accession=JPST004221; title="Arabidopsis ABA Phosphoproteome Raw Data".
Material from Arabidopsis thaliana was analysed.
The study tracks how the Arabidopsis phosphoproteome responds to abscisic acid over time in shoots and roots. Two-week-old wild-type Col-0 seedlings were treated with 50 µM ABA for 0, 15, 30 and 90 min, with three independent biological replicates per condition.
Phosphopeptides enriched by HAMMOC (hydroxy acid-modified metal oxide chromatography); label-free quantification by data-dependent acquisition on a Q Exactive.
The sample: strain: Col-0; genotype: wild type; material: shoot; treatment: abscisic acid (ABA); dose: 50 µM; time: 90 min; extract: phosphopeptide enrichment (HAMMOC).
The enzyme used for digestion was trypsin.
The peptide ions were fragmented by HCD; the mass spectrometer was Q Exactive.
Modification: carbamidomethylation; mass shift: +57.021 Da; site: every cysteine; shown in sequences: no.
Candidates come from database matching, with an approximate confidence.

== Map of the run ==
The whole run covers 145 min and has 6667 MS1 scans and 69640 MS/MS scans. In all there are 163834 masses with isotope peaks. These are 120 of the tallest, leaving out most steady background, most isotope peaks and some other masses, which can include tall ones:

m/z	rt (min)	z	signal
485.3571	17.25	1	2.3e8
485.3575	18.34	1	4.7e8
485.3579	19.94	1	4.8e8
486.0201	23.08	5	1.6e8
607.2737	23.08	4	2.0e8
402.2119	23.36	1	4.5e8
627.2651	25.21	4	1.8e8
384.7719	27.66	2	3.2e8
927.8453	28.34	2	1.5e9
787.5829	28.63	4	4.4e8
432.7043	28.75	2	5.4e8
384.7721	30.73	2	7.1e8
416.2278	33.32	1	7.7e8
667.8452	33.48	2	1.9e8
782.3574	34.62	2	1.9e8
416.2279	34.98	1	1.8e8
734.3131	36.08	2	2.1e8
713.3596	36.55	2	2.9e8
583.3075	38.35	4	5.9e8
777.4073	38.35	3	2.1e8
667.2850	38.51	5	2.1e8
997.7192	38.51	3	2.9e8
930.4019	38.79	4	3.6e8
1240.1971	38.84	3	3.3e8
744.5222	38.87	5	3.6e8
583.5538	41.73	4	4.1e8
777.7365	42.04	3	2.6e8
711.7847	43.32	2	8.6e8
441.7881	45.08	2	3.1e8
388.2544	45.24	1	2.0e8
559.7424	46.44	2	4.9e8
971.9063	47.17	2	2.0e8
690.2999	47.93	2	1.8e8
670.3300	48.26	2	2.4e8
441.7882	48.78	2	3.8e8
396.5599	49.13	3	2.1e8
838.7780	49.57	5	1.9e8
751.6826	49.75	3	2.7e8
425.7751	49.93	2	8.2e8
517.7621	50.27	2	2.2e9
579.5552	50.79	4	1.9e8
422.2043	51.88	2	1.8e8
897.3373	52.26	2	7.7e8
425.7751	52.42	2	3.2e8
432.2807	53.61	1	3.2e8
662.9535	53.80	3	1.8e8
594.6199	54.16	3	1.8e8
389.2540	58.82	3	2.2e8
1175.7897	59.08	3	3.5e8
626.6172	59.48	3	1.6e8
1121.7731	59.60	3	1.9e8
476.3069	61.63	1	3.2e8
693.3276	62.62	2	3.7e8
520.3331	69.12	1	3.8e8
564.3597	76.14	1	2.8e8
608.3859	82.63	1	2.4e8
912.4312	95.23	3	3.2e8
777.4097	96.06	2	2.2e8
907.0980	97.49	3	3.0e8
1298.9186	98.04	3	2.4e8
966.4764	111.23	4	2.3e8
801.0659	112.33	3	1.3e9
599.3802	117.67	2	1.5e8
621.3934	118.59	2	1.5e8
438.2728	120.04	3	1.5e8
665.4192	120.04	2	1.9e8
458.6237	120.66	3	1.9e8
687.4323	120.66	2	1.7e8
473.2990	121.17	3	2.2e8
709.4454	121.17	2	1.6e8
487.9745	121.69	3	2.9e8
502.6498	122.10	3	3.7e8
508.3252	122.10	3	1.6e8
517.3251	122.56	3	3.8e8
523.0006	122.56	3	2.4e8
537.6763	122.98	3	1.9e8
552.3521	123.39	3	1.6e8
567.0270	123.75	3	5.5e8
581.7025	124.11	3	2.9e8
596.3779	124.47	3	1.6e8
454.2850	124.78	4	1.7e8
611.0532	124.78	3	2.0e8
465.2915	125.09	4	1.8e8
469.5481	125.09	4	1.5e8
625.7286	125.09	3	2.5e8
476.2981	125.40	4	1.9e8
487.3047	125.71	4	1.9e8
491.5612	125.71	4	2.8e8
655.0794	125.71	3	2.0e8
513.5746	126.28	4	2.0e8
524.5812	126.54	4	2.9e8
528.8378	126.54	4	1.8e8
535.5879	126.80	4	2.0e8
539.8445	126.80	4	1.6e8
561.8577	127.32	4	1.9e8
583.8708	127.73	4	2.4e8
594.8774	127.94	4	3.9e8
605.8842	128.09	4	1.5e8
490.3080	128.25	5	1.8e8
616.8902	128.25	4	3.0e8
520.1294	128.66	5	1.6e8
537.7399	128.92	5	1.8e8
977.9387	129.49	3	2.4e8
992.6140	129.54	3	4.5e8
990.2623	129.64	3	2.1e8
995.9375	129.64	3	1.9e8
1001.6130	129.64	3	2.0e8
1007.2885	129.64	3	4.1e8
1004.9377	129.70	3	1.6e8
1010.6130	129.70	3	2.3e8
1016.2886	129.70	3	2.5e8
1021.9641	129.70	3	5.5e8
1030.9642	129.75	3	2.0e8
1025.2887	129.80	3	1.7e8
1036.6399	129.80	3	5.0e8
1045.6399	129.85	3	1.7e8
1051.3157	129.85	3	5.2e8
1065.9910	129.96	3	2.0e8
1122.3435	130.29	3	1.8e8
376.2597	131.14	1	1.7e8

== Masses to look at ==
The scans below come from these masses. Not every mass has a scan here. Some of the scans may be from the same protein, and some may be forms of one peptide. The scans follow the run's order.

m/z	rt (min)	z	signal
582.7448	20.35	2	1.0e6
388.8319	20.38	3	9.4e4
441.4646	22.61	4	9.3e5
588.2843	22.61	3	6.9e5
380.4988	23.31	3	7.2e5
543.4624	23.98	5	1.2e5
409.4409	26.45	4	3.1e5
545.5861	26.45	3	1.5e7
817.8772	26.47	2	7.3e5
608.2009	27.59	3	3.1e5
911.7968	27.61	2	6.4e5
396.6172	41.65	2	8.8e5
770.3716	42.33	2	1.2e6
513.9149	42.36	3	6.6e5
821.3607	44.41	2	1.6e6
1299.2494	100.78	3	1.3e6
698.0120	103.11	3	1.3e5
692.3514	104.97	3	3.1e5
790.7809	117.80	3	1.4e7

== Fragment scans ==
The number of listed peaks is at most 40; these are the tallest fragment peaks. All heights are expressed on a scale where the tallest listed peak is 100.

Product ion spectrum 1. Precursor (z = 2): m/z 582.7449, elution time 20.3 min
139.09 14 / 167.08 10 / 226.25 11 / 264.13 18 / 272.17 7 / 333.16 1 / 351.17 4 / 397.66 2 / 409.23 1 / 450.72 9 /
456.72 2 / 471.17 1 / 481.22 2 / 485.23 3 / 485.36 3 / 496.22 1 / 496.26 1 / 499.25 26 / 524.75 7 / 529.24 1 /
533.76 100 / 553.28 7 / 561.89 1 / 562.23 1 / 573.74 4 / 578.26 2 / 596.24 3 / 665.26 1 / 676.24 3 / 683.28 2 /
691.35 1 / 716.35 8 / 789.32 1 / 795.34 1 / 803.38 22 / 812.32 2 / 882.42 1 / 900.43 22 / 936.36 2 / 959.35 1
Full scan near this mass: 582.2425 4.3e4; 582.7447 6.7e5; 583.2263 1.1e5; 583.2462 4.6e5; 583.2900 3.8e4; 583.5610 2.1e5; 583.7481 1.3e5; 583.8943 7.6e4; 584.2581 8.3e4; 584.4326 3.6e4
What each peak is: 167.08 is b2-H3PO4, 264.13 is b3-H3PO4, 272.17 is y2, 351.17 is b4-H3PO4, 409.23 is y3, 450.72 is y8(2+), 496.26 is y4, 499.25 is y9(2+), 533.76 is p-H3PO4(2+), 553.28 is y5, 573.74 is p-H2O(2+), 716.35 is y6, 795.34 is b8-H3PO4, 803.38 is y7, 882.42 is y8-H2O, 900.43 is y8
Ranked matches:
- S(+79.97)PPSYGSHPR: very strong, 99%

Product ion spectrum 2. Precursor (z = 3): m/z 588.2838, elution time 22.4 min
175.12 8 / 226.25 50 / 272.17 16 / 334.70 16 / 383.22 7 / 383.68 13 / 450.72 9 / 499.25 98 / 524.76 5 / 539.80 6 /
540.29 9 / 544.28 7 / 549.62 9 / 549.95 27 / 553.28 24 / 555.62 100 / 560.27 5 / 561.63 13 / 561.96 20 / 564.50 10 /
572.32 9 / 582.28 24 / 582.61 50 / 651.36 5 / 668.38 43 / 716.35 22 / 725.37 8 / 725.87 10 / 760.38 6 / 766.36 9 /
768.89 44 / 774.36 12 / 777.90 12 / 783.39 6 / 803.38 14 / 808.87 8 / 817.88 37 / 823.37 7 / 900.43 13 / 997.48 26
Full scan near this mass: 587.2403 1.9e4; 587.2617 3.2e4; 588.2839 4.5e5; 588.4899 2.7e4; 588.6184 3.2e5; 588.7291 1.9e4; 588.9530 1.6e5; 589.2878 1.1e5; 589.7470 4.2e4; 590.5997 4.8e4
Against scan 1, the neutral mass is about 598.35 Da heavier. Recurring here: that scan's y2, y5, y6, y7, y8, y8(2+) and y9(2+).
What each peak is: 175.12 is y1, 272.17 is y2, 334.70 is b6-H3PO4(2+), 383.22 is b7-H3PO4(2+), 383.68 is b6(2+), 450.72 is y8(2+), 499.25 is y9(2+), 553.28 is y5, 555.62 is p-H3PO4(3+), 582.28 is p-H2O(3+), 582.61 is p-NH3(3+), 668.38 is b6-H3PO4, 716.35 is y6, 725.37 is y13-H3PO4(2+), 725.87 is y13-H3PO4(2+) isotope, 766.36 is b6, 768.89 is y14-H3PO4(2+), 774.36 is y13(2+), 803.38 is y7, 808.87 is y14-H2O(2+), 817.88 is y14(2+), 900.43 is y8, 997.48 is y9
Ranked matches:
- KSLNRS(+79.97)PPSYGSHPR: very strong, 98%

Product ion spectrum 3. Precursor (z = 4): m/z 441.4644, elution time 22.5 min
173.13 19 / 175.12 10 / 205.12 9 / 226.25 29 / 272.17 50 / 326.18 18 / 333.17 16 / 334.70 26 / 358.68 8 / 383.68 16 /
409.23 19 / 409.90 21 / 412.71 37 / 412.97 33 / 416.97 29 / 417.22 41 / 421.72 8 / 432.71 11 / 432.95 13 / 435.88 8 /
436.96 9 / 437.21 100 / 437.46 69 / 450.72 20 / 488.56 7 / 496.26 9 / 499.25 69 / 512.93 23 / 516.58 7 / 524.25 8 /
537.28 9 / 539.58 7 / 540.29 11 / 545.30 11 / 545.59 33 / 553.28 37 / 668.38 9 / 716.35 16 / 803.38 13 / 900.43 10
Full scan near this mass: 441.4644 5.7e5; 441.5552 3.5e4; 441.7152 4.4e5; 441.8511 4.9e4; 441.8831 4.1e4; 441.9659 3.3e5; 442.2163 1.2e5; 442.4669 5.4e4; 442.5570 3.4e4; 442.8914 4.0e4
The same neutral mass as scan 2, in a different charge state and at about the same time. A modification may sit on another residue here, which would move the fragments between the two sites. Shared peaks include that scan's y1, y2, y5, y6, y7, y8, y8(2+) and y9(2+).
What each peak is: 175.12 is y1, 205.12 is y3(2+), 272.17 is y2, 333.17 is y9(3+), 334.70 is b6-H3PO4(2+), 358.68 is y6(2+), 383.68 is b6(2+), 409.23 is y3, 416.97 is p-H3PO4(4+), 417.22 is p-H3PO4(4+) isotope, 436.96 is p-H2O(4+), 437.21 is p-NH3(4+), 437.46 is p-NH3(4+) isotope, 450.72 is y8(2+), 496.26 is y4, 499.25 is y9(2+), 524.25 is b9(2+), 545.59 is y14(3+), 553.28 is y5, 668.38 is b6-H3PO4, 716.35 is y6, 803.38 is y7, 900.43 is y8
Ranked matches:
- KS(+79.97)LNRSPPSYGSHPR: weak, 55%
- KSLNRS(+79.97)PPSYGSHPR: weak, 45%
The fragments leave the site open.

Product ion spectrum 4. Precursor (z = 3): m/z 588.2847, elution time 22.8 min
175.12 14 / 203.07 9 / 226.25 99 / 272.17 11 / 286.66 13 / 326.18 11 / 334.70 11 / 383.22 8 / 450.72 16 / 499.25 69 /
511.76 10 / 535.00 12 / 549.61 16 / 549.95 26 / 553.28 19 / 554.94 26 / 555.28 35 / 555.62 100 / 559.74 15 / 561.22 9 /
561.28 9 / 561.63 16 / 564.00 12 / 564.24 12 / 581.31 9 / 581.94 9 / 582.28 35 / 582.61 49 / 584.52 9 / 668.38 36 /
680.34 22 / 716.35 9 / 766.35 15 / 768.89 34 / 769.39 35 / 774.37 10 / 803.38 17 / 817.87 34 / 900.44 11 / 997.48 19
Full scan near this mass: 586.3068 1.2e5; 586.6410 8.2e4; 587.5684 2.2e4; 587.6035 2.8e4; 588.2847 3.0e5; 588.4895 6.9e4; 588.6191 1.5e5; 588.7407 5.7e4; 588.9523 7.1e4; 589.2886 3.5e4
The same precursor as scan 2 and at about the same time. The peaks in common include scan 2's y6, y7, y8, y8(2+), y9, y9(2+), y13(2+) and y14(2+).
What each peak is: 175.12 is y1, 272.17 is y2, 334.70 is b6-H3PO4(2+), 383.22 is b7-H3PO4(2+), 450.72 is y8(2+), 499.25 is y9(2+), 553.28 is y5, 555.62 is p-H3PO4(3+), 582.28 is p-H2O(3+), 582.61 is p-NH3(3+), 668.38 is b6-H3PO4, 716.35 is y6, 768.89 is y14-H3PO4(2+), 769.39 is y14-H3PO4(2+) isotope, 774.37 is y13(2+), 803.38 is y7, 817.87 is y14(2+), 900.44 is y8, 997.48 is y9
Ranked matches:
- KSLNRS(+79.97)PPSYGSHPR: strong, 90%
- KS(+79.97)LNRSPPSYGSHPR: very weak, 10%
The fragments leave the site open.

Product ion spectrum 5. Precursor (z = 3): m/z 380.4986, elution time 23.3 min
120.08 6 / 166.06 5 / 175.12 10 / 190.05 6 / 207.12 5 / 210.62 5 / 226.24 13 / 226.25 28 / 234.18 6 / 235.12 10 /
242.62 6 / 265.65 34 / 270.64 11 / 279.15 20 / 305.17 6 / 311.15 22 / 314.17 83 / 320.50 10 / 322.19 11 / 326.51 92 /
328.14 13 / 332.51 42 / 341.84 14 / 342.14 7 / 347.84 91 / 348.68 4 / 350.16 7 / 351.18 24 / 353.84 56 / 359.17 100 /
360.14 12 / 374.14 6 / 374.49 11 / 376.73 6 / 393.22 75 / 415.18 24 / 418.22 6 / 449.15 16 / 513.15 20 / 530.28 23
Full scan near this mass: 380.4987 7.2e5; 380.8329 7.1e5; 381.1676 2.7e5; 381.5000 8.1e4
What each peak is: 120.08 is F immonium, 175.12 is y1, 190.05 is b1, 207.12 is int PH-CO, 235.12 is int PH, 265.65 is y4(2+), 314.17 is y5(2+), 322.19 is y2, 347.84 is p-H3PO4(3+), 348.68 is y6-H3PO4(2+), 359.17 is p-CH4SO(3+), 374.14 is b5(2+), 374.49 is p-H2O(3+), 393.22 is y3, 415.18 is b3-H3PO4, 449.15 is b3-CH4SO, 513.15 is b3, 530.28 is y4
Ranked matches:
- (+42.01)-M(+15.99)RS(+79.97)PHAFR: very strong, 99%

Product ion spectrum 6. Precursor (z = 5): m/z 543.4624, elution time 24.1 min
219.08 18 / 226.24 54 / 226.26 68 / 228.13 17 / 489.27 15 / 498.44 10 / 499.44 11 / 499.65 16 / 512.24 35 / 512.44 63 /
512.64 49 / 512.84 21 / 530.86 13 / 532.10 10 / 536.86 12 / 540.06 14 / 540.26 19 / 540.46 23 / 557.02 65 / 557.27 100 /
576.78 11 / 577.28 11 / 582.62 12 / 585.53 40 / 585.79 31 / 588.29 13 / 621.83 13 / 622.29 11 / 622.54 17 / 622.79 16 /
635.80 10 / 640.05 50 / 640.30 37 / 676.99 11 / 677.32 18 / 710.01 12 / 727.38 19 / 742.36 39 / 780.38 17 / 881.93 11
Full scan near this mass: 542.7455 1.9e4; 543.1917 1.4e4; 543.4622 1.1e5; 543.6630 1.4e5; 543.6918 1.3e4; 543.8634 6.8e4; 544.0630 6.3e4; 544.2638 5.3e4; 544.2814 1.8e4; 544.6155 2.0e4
What each peak is: 228.13 is b3, 489.27 is y9(2+), 512.24 is y24(5+), 512.44 is y24(5+) isotope, 512.64 is y24(5+) 2nd isotope, 512.84 is y24(5+) 3rd isotope, 540.06 is p-NH3(5+), 540.26 is p-NH3(5+) isotope, 540.46 is p-NH3(5+) 2nd isotope, 588.29 is y17(3+), 621.83 is y11(2+), 676.99 is y19(3+), 677.32 is y19(3+) isotope, 710.01 is y20(3+), 727.38 is y7, 742.36 is y21(3+), 780.38 is y22(3+), 881.93 is y17(2+)
Ranked matches:
- GVAM(+15.99)NPVEHPHGGGN(+0.98)HQHIGHASTVR: weak, 60%
- GVAM(+15.99)N(+0.98)PVEHPHGGGNHQHIGHASTVR: very weak, 15%
- GVAM(+15.99)NPVEHPHGGGNHQHIGHASTVR via the M+1 peak: very weak, 5%

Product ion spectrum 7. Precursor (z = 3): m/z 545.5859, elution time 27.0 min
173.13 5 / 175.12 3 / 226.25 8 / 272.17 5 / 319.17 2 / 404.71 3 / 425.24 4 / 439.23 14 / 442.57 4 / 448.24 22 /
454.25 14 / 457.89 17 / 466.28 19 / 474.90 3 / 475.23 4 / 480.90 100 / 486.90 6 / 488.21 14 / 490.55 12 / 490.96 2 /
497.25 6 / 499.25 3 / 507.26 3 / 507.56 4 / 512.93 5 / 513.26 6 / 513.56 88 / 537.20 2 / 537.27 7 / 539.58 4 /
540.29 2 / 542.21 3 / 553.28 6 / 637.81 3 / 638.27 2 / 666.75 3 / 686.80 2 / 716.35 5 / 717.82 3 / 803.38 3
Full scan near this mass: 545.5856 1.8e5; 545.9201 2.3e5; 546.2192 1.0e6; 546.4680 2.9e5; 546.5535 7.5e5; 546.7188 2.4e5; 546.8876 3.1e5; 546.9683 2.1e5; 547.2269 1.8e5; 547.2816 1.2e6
Relative to scan 2, this peptide measures about 128.09 Da lighter. Shared peaks include that scan's y1, y2, y5, y6, y7 and y9(2+). Shifted by that mass: scan 2's b6 to 638.27 (b5 here).
What each peak is: 173.13 is a2, 175.12 is y1, 272.17 is y2, 319.17 is b6-H3PO4(2+), 499.25 is y9(2+), 512.93 is p-H3PO4(3+), 513.26 is p-H3PO4(3+) isotope, 539.58 is p-H2O(3+), 540.29 is b5-H3PO4, 553.28 is y5, 638.27 is b5, 716.35 is y6, 717.82 is y12(2+), 803.38 is y7
Ranked matches:
- SLNRS(+79.97)PPSYGSHPR: strong, 85%
- S(+79.97)LNRSPPSYGSHPR: very weak, 5%
The fragments leave the site open.

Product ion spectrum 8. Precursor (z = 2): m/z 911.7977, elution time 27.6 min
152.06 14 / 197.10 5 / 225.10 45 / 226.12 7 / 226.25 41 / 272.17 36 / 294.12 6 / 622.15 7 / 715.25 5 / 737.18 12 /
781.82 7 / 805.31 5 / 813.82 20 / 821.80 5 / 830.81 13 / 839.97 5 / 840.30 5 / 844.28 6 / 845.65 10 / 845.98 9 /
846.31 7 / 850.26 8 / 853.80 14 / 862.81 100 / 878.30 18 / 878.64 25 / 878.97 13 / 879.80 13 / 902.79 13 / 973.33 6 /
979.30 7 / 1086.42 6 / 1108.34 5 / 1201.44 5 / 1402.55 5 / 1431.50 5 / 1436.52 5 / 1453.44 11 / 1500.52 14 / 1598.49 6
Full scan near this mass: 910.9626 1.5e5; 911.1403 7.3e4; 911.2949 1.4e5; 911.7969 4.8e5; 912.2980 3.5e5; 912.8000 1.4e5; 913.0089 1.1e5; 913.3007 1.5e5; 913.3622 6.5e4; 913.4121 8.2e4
What each peak is: 197.10 is a2, 225.10 is b2, 272.17 is y2, 294.12 is b3-H3PO4, 622.15 is b5, 715.25 is y5, 737.18 is b6, 844.28 is y6, 850.26 is b7, 862.81 is p-H3PO4(2+), 879.80 is p-CH4SO(2+), 902.79 is p-H2O(2+), 973.33 is y7, 979.30 is b8, 1086.42 is y8, 1108.34 is b9, 1201.44 is y9, 1431.50 is y11, 1453.44 is b12-H3PO4, 1500.52 is y12-H3PO4, 1598.49 is y12
Ranked matches:
- SHS(+79.97)DDDLEEEM(+15.99)S(+79.97)PR: very strong, 99%

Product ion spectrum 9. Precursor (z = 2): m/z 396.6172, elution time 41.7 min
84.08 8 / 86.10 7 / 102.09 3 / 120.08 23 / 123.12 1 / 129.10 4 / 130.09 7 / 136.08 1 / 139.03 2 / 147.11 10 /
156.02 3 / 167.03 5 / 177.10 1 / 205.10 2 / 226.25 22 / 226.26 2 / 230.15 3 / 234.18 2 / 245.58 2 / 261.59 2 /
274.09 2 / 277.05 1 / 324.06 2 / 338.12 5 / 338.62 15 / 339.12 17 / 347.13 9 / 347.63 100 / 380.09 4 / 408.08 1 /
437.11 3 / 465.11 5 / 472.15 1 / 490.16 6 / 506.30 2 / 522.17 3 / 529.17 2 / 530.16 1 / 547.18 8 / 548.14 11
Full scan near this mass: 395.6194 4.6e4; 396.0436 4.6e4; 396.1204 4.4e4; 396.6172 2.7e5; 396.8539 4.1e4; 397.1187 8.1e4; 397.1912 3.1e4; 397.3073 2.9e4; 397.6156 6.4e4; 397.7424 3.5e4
What each peak is: none
Ranked matches: no reliable match

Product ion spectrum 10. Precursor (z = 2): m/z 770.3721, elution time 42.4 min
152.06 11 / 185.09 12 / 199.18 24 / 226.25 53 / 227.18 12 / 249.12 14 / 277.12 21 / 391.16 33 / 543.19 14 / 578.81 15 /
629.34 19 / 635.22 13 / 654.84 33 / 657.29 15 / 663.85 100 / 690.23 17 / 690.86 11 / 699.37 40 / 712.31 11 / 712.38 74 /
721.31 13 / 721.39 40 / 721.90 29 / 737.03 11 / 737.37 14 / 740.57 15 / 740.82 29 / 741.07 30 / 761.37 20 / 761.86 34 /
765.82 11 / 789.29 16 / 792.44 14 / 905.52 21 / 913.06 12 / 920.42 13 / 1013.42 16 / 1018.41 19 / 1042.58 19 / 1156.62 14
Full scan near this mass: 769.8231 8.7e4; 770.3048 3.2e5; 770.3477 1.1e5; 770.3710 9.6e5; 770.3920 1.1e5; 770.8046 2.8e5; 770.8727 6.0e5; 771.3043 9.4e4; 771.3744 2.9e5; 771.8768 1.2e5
What each peak is: 185.09 is y2-H3PO4, 199.18 is a2, 227.18 is b2, 578.81 is b10(2+), 629.34 is b11(2+), 635.22 is y5, 657.29 is y11(2+), 663.85 is b12-H3PO4(2+), 721.39 is p-H3PO4(2+), 761.37 is p-H2O(2+), 761.86 is p-NH3(2+), 792.44 is b7, 905.52 is b8, 1013.42 is y8, 1042.58 is b9, 1156.62 is b10
Ranked matches:
- LLSNVHQIHNTS(+79.97)P: very strong, 99%

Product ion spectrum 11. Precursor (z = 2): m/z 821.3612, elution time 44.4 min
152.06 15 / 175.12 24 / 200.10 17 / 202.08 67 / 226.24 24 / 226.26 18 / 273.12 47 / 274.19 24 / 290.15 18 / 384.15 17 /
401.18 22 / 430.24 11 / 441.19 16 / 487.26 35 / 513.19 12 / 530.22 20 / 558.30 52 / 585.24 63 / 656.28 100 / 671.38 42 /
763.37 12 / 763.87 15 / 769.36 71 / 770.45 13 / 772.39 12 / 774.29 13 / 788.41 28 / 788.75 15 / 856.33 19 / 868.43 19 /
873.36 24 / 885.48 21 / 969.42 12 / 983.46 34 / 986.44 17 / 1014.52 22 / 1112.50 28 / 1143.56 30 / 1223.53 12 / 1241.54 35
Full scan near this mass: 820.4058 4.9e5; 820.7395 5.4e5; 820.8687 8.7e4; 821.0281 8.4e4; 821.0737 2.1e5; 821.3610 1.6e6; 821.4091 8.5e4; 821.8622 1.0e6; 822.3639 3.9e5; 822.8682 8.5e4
What each peak is: 175.12 is y1, 200.10 is int AQ, 202.08 is b2, 273.12 is b3, 274.19 is y2, 384.15 is b4-NH3, 401.18 is b4, 430.24 is y4-H3PO4, 441.19 is y3, 487.26 is y5-H3PO4, 513.19 is b5-NH3, 530.22 is b5, 558.30 is y6-H3PO4, 585.24 is y5, 656.28 is y6, 671.38 is y7-H3PO4, 769.36 is y7, 770.45 is y8-H3PO4, 774.29 is b7, 856.33 is b8-NH3, 868.43 is y8, 873.36 is b8, 885.48 is y9-H3PO4, 969.42 is b9-NH3, 983.46 is y9, 986.44 is b9, 1014.52 is y10-H3PO4, 1112.50 is y10, 1143.56 is y11-H3PO4, 1223.53 is y11-H2O, 1241.54 is y11
Ranked matches:
- SNAQEEDVIAGSS(+79.97)VR: strong, 90%
- SNAQEEDVIAGS(+79.97)SVR: very weak, 5%
The fragments leave the site open.

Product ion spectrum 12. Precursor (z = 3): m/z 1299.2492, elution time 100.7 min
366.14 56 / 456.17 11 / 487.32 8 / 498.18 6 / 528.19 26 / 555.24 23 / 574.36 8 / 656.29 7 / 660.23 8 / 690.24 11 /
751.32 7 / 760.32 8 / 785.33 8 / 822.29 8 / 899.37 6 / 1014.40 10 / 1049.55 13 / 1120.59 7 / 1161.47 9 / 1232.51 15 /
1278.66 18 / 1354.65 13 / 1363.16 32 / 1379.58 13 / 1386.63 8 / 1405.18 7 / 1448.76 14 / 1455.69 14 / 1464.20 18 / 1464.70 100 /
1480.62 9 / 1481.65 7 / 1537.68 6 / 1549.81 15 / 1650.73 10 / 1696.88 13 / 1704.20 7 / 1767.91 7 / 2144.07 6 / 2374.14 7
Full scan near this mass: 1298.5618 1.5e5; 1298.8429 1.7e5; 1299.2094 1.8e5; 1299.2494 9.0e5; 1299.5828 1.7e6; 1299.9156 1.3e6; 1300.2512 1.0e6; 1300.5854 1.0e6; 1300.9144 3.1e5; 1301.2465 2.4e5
What each peak is: 487.32 is y4, 574.36 is y5
Ranked matches:
- PQS(+79.97)PSGYSCKNPDQVTENDFAFTGLGTAGNTSNIIK: very weak, 20%
- PQSPSGYSCKNPDQVTENDFAFTGLGT(+79.97)AGNTSNIIK: very weak, 15%
- PQSPSGYSCKNPDQVTENDFAFT(+79.97)GLGTAGNTSNIIK: very weak, 5%
- PQSPSGYS(+79.97)CKNPDQVTENDFAFTGLGTAGNTSNIIK: very weak, 5%
The fragments leave the site open.

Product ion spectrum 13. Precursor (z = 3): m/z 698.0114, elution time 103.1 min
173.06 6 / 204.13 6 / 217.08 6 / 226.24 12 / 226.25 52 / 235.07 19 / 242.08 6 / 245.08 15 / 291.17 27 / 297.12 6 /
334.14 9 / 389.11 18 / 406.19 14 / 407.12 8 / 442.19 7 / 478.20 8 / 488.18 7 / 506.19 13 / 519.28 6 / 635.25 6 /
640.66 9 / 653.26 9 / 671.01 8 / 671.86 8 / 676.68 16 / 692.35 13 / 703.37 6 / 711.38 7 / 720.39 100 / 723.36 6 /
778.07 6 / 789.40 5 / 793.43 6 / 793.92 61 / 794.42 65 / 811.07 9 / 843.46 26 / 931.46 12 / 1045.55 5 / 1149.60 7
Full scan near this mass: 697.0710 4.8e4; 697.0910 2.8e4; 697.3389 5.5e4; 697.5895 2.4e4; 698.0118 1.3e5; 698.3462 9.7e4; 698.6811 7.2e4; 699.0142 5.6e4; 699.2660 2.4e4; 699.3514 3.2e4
What each peak is: 173.06 is b2, 204.13 is y2, 235.07 is int SM(+15.99), 242.08 is b3-H2O, 291.17 is y3, 334.14 is int SM(+15.99)V, 389.11 is b4-H2O, 406.19 is y4, 407.12 is b4, 442.19 is b5-CH4SO, 478.20 is a5, 488.18 is b5-H2O, 506.19 is b5, 519.28 is y5, 635.25 is b6-H2O, 640.66 is y17(3+), 653.26 is b6, 671.86 is y12(2+), 676.68 is p-CH4SO(3+), 711.38 is y13-H2O(2+), 720.39 is y13(2+), 793.92 is y14(2+), 794.42 is y14(2+) isotope, 843.46 is y15(2+), 931.46 is y8
Ranked matches:
- GDSM(+15.99)VFPQGLLHFQLN(+0.98)SGK: very strong, 99%

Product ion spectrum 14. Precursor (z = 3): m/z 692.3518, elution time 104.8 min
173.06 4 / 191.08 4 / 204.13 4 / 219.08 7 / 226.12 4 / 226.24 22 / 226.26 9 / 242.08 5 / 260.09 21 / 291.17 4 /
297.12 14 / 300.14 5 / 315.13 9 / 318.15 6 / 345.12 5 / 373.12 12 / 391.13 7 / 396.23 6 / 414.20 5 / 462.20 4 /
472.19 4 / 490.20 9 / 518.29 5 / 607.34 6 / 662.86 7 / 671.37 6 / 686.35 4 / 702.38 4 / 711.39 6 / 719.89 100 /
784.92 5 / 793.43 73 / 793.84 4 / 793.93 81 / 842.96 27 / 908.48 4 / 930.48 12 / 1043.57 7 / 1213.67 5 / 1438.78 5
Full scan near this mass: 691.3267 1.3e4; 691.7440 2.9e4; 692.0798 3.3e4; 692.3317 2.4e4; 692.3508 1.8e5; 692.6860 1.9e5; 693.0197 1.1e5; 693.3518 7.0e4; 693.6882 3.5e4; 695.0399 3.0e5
Compared with scan 13, the neutral mass is about 16.98 Da lighter. The peaks in common include scan 13's b2, y2 and y3.
What each peak is: 173.06 is b2, 191.08 is int SM-CO, 204.13 is y2, 219.08 is int SM, 226.12 is int PQ, 242.08 is b3-H2O, 260.09 is b3, 291.17 is y3, 300.14 is int SMV-H2O, 318.15 is int SMV, 373.12 is b4-H2O, 391.13 is b4, 396.23 is int PQGL, 462.20 is a5, 472.19 is b5-H2O, 490.20 is b5, 518.29 is y5, 607.34 is y11(2+), 662.86 is y12-NH3(2+), 671.37 is y12(2+), 686.35 is p-H2O(3+), 711.39 is y13-NH3(2+), 719.89 is y13(2+), 784.92 is y14-NH3(2+), 793.43 is y7, 842.96 is y15(2+), 908.48 is y16(2+), 930.48 is y8, 1043.57 is y9, 1213.67 is y11, 1438.78 is y13
Ranked matches:
- GDSMVFPQGLLHFQLNSGK: very strong, 99%

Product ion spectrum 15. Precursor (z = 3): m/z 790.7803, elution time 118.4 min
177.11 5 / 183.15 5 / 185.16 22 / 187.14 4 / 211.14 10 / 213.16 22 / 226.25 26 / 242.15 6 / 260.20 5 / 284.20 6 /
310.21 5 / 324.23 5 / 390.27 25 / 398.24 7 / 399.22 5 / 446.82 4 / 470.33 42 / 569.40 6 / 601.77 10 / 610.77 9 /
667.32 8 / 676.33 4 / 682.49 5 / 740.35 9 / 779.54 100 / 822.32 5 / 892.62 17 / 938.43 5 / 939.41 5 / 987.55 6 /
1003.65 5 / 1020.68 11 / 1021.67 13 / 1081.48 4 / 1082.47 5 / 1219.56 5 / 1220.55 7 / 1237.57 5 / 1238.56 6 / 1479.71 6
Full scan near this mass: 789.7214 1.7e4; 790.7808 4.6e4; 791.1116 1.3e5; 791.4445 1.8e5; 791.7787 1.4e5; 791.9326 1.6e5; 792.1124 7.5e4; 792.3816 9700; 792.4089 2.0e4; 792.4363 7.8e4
What each peak is: none
Ranked matches: no reliable match

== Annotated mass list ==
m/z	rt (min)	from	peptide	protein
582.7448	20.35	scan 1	S(+79.97)PPSYGSHPR	RRM domain-containing protein (A0A178VK17)
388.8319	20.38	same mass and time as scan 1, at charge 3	S(+79.97)PPSYGSHPR	RRM domain-containing protein (A0A178VK17)
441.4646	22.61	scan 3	KS(+79.97)LNRSPPSYGSHPR (site uncertain)	RRM domain-containing protein (A0A178VK17)
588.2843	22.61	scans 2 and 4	KSLNRS(+79.97)PPSYGSHPR	RRM domain-containing protein (A0A178VK17)
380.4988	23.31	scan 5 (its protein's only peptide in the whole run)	(+42.01)-M(+15.99)RS(+79.97)PHAFR	At3g55390 (rests on one peptide)
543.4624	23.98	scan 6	GVAM(+15.99)NPVEHPHGGGN(+0.98)HQHIGHASTVR (uncertain)	RPL8A (or a close relative), if the peptide is right
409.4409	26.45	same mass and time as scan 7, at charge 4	SLNRS(+79.97)PPSYGSHPR (site uncertain)	RRM domain-containing protein (A0A178VK17)
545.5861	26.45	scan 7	SLNRS(+79.97)PPSYGSHPR (site uncertain)	RRM domain-containing protein (A0A178VK17)
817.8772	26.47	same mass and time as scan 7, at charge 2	SLNRS(+79.97)PPSYGSHPR (site uncertain)	RRM domain-containing protein (A0A178VK17)
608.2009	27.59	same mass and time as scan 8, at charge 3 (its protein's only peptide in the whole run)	SHS(+79.97)DDDLEEEM(+15.99)S(+79.97)PR	KIN7E (rests on one peptide)
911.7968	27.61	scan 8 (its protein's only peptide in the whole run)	SHS(+79.97)DDDLEEEM(+15.99)S(+79.97)PR	KIN7E (rests on one peptide)
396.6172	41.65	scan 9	no label	-
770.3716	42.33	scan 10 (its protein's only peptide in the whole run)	LLSNVHQIHNTS(+79.97)P	hypothetical protein (A0A178V0V2) (rests on one peptide)
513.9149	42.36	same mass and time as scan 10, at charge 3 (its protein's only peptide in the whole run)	LLSNVHQIHNTS(+79.97)P	hypothetical protein (A0A178V0V2) (rests on one peptide)
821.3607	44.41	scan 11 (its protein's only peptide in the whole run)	SNAQEEDVIAGSS(+79.97)VR (site uncertain)	PAT09 (rests on one peptide)
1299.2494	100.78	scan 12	PQS(+79.97)PSGYSCKNPDQVTENDFAFTGLGTAGNTSNIIK (only a guess)	GER3, if the peptide is right
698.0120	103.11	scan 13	GDSM(+15.99)VFPQGLLHFQLN(+0.98)SGK	GER3
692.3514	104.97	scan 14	GDSMVFPQGLLHFQLNSGK	GER3
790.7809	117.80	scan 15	no label	-

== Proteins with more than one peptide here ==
- Scans 1, 2, 3, 4 and 7: 3 peptides of RRM domain-containing protein (AXX17_At3g13400, A0A178VK17). These scans cover residues 235-249 of its 404 residues.